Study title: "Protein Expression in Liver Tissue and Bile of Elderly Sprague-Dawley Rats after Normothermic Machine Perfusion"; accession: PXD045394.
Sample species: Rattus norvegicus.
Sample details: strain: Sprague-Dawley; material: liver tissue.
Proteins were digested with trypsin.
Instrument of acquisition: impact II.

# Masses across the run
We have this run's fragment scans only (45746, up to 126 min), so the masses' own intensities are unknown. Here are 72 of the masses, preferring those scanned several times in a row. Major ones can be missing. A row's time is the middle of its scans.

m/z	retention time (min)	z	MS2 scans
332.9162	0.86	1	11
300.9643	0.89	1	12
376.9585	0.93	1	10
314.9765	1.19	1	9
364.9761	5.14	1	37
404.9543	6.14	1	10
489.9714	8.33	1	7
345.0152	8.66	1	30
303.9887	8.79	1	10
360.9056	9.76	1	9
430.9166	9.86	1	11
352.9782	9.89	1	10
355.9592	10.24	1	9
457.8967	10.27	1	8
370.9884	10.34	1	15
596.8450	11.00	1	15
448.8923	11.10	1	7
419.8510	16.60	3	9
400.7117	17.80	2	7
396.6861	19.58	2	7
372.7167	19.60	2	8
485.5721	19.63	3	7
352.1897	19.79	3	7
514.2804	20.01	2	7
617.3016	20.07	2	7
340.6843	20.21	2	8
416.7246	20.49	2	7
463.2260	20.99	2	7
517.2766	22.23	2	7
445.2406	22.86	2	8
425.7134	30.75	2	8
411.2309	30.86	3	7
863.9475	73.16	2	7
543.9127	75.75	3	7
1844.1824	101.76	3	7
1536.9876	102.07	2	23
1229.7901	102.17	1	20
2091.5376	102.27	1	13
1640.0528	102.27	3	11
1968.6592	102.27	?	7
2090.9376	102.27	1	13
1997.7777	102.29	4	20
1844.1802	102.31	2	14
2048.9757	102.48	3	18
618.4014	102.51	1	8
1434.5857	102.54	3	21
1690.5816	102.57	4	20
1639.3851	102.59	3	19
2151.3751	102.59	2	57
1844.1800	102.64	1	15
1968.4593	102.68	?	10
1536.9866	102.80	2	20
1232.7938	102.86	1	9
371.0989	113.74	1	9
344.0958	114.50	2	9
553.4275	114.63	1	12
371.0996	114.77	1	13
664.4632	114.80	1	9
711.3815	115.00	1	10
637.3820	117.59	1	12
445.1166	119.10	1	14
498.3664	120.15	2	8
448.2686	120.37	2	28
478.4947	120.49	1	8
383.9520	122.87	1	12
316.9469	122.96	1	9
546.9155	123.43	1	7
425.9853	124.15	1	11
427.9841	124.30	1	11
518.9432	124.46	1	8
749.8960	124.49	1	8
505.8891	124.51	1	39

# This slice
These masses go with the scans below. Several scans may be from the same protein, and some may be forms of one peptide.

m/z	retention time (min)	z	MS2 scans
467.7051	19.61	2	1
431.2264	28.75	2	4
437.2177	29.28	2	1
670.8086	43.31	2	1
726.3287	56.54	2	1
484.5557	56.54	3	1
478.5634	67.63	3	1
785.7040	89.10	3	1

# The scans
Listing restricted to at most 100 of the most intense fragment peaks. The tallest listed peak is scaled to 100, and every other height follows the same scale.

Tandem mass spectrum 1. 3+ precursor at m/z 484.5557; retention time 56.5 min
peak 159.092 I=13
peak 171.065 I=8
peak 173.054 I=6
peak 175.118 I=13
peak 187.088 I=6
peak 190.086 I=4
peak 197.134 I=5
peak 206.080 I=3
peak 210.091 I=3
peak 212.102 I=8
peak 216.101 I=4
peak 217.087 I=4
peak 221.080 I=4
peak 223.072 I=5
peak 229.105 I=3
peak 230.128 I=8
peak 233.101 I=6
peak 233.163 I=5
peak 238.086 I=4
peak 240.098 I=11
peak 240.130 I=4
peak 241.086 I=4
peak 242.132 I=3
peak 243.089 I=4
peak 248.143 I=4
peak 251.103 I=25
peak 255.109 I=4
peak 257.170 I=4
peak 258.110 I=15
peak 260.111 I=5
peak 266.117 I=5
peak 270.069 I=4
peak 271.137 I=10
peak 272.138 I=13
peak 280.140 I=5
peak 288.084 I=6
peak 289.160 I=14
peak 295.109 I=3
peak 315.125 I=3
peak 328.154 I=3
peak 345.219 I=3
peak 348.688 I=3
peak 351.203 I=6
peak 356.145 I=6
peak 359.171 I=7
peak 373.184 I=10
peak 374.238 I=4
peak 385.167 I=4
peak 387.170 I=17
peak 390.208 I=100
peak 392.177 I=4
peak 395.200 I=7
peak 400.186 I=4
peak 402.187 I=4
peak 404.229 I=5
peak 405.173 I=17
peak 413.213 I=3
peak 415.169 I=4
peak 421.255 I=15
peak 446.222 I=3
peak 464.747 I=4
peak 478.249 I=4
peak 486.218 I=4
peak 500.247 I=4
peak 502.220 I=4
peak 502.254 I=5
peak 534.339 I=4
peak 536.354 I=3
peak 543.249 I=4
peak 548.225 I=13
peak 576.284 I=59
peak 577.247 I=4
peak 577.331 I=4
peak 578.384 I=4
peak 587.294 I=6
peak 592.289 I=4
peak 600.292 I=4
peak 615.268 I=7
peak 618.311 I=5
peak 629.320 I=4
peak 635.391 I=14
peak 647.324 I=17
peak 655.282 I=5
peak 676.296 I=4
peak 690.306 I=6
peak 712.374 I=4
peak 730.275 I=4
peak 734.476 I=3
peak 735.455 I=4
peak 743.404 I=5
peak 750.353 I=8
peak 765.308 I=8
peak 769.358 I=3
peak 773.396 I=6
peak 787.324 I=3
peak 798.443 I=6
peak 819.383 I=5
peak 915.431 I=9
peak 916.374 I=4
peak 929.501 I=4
Assignment: EQFLDGDAWTNR, 0.99
Ion assignments: 175.118 is y1+ +R, 289.160 is y2+ +N, 390.208 is y3+ +T, 576.284 is y4+ +W, 647.324 is y5+ +A, 258.110 is b2+ +EQ, 405.173 is b3+ +F, 690.306 is b6+ +LDG, 272.138 is y2-NH3+, 373.184 is y3-NH3+, 629.320 is y5-H2O+, 916.374 is y8-H2O+, 240.098 is b2-H2O+, 387.170 is b3-H2O+, 500.247 is b4-H2O+, 615.268 is b5-H2O+, 787.324 is b7-H2O+, 173.054 is internal DG, 359.171 is internal AWT, 159.092 is immonium W

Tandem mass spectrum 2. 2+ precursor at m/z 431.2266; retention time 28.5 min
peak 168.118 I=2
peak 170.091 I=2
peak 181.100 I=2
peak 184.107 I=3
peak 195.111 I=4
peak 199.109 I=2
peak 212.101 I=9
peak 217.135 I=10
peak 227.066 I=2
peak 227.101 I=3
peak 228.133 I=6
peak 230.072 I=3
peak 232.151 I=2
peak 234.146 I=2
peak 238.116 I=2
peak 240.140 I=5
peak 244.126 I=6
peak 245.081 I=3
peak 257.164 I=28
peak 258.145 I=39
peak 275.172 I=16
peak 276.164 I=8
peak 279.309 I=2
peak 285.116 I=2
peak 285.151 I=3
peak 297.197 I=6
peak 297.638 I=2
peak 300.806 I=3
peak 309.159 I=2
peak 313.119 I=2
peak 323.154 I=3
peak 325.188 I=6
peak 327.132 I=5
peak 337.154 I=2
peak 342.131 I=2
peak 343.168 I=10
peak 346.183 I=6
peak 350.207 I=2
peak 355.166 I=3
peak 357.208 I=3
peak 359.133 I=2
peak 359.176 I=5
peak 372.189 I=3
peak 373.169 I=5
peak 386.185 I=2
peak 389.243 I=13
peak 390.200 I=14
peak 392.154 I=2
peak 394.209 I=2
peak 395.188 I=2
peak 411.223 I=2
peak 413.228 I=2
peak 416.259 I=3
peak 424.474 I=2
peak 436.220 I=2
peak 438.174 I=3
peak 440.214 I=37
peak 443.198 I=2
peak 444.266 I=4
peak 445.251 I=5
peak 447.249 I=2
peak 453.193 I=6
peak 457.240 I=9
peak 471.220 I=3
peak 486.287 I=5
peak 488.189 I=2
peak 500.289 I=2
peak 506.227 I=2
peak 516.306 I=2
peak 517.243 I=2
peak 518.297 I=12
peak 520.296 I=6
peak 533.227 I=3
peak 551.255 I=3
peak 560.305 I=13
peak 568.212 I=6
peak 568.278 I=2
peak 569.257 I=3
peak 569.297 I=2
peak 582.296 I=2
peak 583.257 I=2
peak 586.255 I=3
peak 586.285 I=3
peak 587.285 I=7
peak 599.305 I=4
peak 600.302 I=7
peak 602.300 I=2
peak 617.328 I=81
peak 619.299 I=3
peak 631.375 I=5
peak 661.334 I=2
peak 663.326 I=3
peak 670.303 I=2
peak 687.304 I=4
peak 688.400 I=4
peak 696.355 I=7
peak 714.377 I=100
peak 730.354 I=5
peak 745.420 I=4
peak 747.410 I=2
Assignment: FPGGLDQK, 0.99
Ion assignments: 275.172 is y2+ +QK, 390.200 is y3+ +D, 560.305 is y5+ +GL, 617.328 is y6+ +G, 714.377 is y7+ +P, 359.176 is b4+, 587.285 is b6+ +LD, 257.164 is y2-H2O+, 258.145 is y2-NH3+, 372.189 is y3-H2O+, 373.169 is y3-NH3+, 600.302 is y6-NH3+, 217.135 is a2+, 228.133 is internal GGL, 325.188 is internal PGGL, 440.214 is internal PGGLD, 568.278 is internal PGGLDQ

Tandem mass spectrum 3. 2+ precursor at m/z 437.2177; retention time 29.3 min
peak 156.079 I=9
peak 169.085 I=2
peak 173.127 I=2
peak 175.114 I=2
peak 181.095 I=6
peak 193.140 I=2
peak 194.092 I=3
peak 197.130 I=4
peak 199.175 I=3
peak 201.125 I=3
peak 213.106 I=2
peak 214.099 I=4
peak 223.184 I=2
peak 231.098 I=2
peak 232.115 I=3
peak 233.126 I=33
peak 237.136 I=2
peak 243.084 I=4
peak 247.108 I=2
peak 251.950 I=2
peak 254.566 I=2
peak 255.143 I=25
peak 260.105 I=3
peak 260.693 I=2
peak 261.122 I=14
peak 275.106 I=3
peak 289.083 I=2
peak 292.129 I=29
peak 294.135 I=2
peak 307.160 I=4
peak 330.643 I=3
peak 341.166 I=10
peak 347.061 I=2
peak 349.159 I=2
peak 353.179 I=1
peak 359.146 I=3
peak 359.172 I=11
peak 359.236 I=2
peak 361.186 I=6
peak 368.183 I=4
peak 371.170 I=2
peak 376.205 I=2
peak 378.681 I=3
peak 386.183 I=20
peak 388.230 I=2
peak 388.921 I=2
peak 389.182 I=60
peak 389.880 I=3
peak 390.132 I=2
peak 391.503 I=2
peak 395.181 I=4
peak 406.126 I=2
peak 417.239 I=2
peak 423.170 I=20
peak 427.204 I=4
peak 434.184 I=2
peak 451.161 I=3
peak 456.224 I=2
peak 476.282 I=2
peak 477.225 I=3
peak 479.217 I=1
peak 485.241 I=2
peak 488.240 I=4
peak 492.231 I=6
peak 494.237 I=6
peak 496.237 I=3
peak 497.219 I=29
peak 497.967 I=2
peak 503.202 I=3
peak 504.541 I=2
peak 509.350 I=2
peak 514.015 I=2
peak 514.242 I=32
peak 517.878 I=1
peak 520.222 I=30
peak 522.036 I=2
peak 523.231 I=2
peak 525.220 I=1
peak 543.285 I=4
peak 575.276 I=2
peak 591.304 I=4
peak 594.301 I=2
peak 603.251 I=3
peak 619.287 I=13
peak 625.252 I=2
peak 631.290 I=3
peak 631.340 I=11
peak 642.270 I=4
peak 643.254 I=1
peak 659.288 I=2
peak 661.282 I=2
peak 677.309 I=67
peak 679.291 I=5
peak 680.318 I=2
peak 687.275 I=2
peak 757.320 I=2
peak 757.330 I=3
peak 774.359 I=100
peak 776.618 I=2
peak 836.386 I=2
Assignment: VPYQMVH, 0.99
Ion assignments: 156.079 is y1+ +H, 255.143 is y2+ +V, 386.183 is y3+ +M, 514.242 is y4+ +Q, 677.309 is y5+ +Y, 774.359 is y6+ +P, 197.130 is b2+ +VP, 619.287 is b5+ +YQM, 237.136 is y2-H2O+, 497.219 is y4-NH3+, 330.643 is y5-NH3++, 757.330 is y6-NH3+, 233.126 is internal PY-CO, 260.105 is internal QM, 261.122 is internal PY, 292.129 is internal YQ, 359.172 is internal QMV, 389.182 is internal PYQ, 423.170 is internal YQM, 520.222 is internal PYQM

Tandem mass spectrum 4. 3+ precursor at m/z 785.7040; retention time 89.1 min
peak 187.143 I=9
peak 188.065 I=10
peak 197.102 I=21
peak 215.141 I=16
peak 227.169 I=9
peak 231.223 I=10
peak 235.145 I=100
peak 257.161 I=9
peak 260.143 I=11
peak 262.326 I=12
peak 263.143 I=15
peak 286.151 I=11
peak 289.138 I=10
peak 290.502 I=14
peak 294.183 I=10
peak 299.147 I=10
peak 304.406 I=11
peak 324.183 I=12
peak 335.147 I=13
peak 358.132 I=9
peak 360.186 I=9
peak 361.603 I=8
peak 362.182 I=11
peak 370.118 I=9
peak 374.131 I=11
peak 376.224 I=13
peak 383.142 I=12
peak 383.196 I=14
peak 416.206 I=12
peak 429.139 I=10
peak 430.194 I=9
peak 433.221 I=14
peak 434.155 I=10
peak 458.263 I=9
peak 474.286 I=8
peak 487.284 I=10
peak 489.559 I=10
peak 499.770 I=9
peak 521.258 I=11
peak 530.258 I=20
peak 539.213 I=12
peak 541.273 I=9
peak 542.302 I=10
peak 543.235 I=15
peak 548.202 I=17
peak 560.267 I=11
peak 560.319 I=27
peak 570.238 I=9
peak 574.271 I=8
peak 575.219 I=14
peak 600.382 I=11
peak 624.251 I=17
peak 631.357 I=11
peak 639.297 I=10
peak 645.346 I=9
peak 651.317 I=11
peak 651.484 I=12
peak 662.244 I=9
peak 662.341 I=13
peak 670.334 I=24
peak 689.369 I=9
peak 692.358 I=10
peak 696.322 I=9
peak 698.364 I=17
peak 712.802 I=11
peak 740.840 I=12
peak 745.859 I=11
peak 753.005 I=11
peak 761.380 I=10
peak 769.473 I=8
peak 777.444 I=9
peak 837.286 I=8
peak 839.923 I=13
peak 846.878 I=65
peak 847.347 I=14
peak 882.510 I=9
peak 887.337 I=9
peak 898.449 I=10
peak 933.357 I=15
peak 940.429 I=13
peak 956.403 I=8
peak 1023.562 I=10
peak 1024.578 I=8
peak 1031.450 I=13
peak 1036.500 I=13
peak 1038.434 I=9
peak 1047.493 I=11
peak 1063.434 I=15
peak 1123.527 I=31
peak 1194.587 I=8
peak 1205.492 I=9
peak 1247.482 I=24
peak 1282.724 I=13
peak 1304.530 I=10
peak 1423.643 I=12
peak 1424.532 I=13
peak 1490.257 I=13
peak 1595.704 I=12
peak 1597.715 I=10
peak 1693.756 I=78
Assignment: VYITWPN(+0.98)GHYSEFEANWLK, 0.65
Ion assignments: 560.319 is y4+, 631.357 is y5+ +A, 1036.500 is y8+ +EFE, 1123.527 is y9+ +S, 1423.643 is y11+ +HY, 740.840 is y12++ +G, 846.878 is y14++ +PN(+0.98), 263.143 is b2+ +VY, 376.224 is b3+ +I, 1595.704 is b13+, 542.302 is y4-H2O+, 645.346 is b5-H2O+, 235.145 is a2+

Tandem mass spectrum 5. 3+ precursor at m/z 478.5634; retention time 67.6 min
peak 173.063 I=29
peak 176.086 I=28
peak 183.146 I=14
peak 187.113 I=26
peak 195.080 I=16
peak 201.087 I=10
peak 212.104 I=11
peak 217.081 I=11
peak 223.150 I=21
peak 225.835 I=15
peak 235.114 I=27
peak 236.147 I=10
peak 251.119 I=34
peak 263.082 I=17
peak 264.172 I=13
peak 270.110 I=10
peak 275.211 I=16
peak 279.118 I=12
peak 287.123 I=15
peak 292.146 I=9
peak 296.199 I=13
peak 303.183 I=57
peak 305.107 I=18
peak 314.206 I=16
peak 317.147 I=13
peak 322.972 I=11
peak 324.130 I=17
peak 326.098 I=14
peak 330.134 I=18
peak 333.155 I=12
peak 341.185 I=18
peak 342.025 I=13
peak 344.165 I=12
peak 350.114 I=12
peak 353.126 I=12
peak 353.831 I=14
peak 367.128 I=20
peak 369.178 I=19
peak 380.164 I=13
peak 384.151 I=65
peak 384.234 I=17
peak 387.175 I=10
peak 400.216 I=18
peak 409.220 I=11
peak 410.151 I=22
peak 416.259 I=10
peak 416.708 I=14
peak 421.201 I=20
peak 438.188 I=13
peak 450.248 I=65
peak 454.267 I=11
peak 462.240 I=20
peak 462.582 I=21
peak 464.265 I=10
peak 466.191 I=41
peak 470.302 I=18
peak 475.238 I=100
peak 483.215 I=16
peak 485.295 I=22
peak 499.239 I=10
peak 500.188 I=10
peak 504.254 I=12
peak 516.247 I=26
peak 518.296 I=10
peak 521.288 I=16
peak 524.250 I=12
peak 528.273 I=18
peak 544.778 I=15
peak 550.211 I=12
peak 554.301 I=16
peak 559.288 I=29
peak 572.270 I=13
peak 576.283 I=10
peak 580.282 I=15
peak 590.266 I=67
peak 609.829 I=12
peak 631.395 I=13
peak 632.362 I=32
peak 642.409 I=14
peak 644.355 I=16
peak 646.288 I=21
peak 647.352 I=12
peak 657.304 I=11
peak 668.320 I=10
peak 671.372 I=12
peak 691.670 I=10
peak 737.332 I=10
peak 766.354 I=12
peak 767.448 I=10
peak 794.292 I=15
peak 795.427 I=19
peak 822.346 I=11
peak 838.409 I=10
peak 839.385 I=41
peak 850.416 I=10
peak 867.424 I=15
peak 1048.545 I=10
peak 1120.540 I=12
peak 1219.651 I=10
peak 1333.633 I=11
Assignment: NPGDVITFDNWR, 0.99
Ion assignments: 475.238 is y3+ +NWR, 590.266 is y4+ +D, 737.332 is y5+ +F, 369.178 is y5++, 212.104 is b2+ +NP, 384.151 is b4+ +GD, 483.215 is b5+ +V, 287.123 is y4-NH3++, 251.119 is b3-H2O+, 367.128 is b4-NH3+, 466.191 is b5-NH3+, 270.110 is internal PGD, 314.206 is internal VIT

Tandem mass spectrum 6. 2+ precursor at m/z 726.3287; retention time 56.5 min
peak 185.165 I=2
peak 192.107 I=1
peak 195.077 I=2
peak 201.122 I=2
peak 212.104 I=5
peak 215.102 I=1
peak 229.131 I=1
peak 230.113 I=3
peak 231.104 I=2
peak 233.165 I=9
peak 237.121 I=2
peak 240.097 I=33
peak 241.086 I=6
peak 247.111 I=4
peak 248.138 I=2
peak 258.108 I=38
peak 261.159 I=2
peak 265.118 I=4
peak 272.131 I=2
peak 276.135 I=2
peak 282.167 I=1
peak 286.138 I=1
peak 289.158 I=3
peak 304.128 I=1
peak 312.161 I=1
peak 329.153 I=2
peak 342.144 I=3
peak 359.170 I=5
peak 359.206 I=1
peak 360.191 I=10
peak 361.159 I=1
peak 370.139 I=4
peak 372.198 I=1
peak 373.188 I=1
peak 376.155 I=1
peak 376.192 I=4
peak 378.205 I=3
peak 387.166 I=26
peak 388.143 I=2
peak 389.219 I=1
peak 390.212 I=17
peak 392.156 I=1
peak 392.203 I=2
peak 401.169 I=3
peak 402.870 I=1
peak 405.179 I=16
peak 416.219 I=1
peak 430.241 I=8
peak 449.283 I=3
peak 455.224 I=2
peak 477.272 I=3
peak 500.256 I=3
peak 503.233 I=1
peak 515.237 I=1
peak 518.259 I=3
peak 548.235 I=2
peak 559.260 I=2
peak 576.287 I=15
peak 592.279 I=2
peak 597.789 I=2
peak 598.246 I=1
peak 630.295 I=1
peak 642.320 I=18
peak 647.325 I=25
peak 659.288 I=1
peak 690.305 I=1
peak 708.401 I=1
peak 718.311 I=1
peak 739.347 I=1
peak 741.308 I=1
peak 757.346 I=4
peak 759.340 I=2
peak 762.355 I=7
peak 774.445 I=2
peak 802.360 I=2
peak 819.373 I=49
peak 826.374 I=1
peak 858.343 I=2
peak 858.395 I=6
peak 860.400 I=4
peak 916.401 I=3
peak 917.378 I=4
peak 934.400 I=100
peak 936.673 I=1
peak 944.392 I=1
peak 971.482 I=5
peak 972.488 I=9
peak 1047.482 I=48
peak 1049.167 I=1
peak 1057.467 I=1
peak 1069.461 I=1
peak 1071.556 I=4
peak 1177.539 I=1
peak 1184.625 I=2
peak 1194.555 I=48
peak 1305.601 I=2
Same neutral mass as scan 1, in a different charge state and at about the same time. Shared peaks include that scan's b2+, b3+, b6+, y2+, y3+, y4+ and y5+.
Assignment: EQFLDGDAWTNR, 0.99
Ion assignments: 289.158 is y2+ +NR, 390.212 is y3+ +T, 576.287 is y4+ +W, 647.325 is y5+ +A, 762.355 is y6+ +D, 819.373 is y7+ +G, 934.400 is y8+ +D, 1047.482 is y9+ +L, 1194.555 is y10+ +F, 258.108 is b2+ +EQ, 405.179 is b3+ +F, 518.259 is b4+ +L, 690.305 is b6+ +DG, 272.131 is y2-NH3+, 372.198 is y3-H2O+, 373.188 is y3-NH3+, 559.260 is y4-NH3+, 630.295 is y5-NH3+, 916.401 is y8-H2O+, 917.378 is y8-NH3+, 515.237 is y9-H2O++, 1177.539 is y10-NH3+, 1305.601 is y11-NH3+, 240.097 is b2-H2O+, 241.086 is b2-NH3+, 387.166 is b3-H2O+, 388.143 is b3-NH3+, 500.256 is b4-H2O+, 230.113 is a2+, 233.165 is internal FL-CO, 248.138 is internal QF-CO, 261.159 is internal FL, 276.135 is internal QF, 286.138 is internal LDG, 359.170 is internal AWT, 389.219 is internal QFL, 401.169 is internal LDGD

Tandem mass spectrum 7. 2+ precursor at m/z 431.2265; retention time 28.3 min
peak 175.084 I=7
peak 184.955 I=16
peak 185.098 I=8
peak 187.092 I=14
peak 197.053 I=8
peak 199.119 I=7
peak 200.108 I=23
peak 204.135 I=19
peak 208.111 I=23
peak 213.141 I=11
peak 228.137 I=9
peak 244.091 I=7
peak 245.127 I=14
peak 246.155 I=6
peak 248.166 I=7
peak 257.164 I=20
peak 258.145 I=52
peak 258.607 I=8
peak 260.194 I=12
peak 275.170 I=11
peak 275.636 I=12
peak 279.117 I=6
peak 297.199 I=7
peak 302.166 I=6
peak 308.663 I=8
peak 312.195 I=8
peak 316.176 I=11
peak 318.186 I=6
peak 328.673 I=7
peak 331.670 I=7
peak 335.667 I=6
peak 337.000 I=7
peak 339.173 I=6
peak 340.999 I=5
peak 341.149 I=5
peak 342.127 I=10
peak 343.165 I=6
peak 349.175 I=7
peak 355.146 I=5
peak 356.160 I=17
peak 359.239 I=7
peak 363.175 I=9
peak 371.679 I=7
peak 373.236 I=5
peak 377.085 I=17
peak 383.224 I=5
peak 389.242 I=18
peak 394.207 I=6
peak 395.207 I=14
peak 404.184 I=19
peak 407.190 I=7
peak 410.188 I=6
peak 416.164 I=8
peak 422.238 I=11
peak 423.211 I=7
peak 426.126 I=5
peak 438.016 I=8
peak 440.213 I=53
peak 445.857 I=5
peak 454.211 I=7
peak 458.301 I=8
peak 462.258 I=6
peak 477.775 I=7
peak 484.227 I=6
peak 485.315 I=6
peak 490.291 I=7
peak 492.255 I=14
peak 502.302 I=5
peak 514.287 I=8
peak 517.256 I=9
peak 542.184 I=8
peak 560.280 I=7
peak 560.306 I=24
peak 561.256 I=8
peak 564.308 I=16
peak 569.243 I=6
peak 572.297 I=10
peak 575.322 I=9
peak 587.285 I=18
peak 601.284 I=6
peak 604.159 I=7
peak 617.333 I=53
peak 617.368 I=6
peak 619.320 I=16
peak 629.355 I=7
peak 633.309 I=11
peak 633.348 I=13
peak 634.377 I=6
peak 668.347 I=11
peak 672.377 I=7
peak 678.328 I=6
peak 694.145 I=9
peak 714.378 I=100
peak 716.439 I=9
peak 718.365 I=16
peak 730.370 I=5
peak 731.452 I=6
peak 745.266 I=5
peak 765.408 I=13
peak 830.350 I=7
Same precursor as scan 2 and at about the same time. Recurring here: scan 2's b6+, y2+, y5+, y6+ and y7+.
Assignment: FPGGLDQK, 0.95
Ion assignments: 275.170 is y2+ +QK, 560.306 is y5+ +GLD, 617.333 is y6+ +G, 714.378 is y7+ +P, 245.127 is b2+ +FP, 587.285 is b6+, 257.164 is y2-H2O+, 258.145 is y2-NH3+, 349.175 is y7-NH3++, 228.137 is internal GGL, 343.165 is internal GGLD, 440.213 is internal PGGLD

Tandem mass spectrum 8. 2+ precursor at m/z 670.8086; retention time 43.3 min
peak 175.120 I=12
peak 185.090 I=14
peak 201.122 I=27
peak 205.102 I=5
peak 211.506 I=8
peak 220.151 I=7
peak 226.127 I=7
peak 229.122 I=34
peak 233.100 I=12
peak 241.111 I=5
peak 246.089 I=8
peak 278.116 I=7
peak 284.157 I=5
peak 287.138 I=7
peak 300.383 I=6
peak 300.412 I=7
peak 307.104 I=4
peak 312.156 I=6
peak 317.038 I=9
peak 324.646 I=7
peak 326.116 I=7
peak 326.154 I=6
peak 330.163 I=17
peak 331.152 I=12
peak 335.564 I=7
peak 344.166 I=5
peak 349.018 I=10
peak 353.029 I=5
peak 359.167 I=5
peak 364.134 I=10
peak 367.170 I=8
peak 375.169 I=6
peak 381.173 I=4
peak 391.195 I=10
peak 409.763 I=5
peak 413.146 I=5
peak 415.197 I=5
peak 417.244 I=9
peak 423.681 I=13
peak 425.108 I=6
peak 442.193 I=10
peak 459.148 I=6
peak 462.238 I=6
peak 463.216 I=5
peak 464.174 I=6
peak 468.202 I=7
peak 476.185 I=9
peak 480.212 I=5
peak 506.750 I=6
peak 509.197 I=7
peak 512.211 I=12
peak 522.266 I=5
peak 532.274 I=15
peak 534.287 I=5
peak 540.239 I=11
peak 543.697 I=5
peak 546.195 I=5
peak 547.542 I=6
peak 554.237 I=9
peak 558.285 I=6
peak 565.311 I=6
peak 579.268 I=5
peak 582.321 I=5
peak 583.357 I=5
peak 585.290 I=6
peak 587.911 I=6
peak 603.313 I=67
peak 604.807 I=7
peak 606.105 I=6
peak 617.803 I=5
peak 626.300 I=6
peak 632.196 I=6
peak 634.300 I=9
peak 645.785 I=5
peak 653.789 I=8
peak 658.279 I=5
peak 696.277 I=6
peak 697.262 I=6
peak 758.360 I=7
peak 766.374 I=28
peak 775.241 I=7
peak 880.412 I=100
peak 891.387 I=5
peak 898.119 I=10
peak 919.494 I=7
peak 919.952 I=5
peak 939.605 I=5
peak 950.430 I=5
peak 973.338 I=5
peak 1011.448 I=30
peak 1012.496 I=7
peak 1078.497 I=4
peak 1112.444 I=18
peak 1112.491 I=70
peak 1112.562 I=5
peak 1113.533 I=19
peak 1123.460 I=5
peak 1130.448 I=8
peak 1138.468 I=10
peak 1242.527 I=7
Assignment: VETMNYADIER, 0.99
Ion assignments: 175.120 is y1+ +R, 417.244 is y3+ +IE, 532.274 is y4+ +D, 603.313 is y5+ +A, 766.374 is y6+ +Y, 880.412 is y7+ +N, 1011.448 is y8+ +M, 1112.491 is y9+ +T, 229.122 is b2+ +VE, 330.163 is b3+ +T, 287.138 is y2-NH3+, 585.290 is y5-H2O+, 312.156 is b3-H2O+, 201.122 is a2+, 246.089 is internal MN, 463.216 is internal YADI, 464.174 is internal NYAD

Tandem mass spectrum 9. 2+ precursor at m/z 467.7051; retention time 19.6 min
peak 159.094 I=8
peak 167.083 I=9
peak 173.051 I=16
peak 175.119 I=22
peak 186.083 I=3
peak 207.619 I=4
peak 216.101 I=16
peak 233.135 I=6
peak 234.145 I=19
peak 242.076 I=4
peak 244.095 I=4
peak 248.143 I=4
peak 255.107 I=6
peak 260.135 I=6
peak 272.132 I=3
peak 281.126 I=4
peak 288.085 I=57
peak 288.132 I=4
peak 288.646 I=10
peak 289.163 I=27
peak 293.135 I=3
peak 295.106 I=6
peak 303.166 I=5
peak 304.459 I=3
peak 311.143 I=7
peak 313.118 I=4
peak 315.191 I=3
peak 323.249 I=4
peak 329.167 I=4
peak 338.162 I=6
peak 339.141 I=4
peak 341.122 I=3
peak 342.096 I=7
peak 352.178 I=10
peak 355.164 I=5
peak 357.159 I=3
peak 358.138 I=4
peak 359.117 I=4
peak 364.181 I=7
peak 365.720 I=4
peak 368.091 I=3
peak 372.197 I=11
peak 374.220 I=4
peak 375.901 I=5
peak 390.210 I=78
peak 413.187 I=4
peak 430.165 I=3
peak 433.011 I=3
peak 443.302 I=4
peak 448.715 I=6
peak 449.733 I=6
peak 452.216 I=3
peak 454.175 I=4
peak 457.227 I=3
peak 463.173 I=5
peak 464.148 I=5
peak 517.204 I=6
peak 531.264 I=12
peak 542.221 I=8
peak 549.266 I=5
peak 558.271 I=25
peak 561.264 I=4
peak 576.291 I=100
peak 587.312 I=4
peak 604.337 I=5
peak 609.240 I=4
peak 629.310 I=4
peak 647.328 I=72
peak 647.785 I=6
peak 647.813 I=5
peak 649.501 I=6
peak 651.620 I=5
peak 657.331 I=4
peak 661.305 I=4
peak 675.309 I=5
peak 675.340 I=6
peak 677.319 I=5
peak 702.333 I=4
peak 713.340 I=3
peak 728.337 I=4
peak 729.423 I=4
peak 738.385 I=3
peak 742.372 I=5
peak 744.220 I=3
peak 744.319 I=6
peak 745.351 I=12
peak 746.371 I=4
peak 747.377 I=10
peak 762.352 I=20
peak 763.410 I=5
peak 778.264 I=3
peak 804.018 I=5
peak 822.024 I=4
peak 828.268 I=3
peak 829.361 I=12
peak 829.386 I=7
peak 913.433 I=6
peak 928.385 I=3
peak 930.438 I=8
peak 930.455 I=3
Relative to scan 6, the neutral mass is about 517.25 Da lighter. Shared peaks include that scan's y2+, y3+, y4+, y5+ and y6+.
Assignment: DGDAWTNR, 0.99
Ion assignments: 175.119 is y1+ +R, 289.163 is y2+ +N, 390.210 is y3+ +T, 576.291 is y4+ +W, 288.646 is y4++, 647.328 is y5+ +A, 762.352 is y6+ +D, 288.085 is b3+ +DGD, 359.117 is b4+ +A, 272.132 is y2-NH3+, 372.197 is y3-H2O+, 558.271 is y4-H2O+, 629.310 is y5-H2O+, 244.095 is internal GDA, 159.094 is immonium W

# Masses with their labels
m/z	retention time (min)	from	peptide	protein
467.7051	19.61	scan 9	DGDAWTNR	Calr
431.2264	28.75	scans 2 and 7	FPGGLDQK	Calr
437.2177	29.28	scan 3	VPYQMVH	Cox5b
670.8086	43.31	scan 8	VETMNYADIER	Dlst
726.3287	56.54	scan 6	EQFLDGDAWTNR	Calr
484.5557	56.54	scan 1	EQFLDGDAWTNR	Calr
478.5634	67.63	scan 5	NPGDVITFDNWR	Bbox1
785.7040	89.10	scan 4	VYITWPN(+0.98)GHYSEFEANWLK (uncertain)	Bbox1, if the peptide is right

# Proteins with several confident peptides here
- Scans 1, 2, 6, 7 and 9: 3 peptides of Calreticulin (Calr, P18418). These scans cover residues 25-36 and 113-120 of its 416 residues.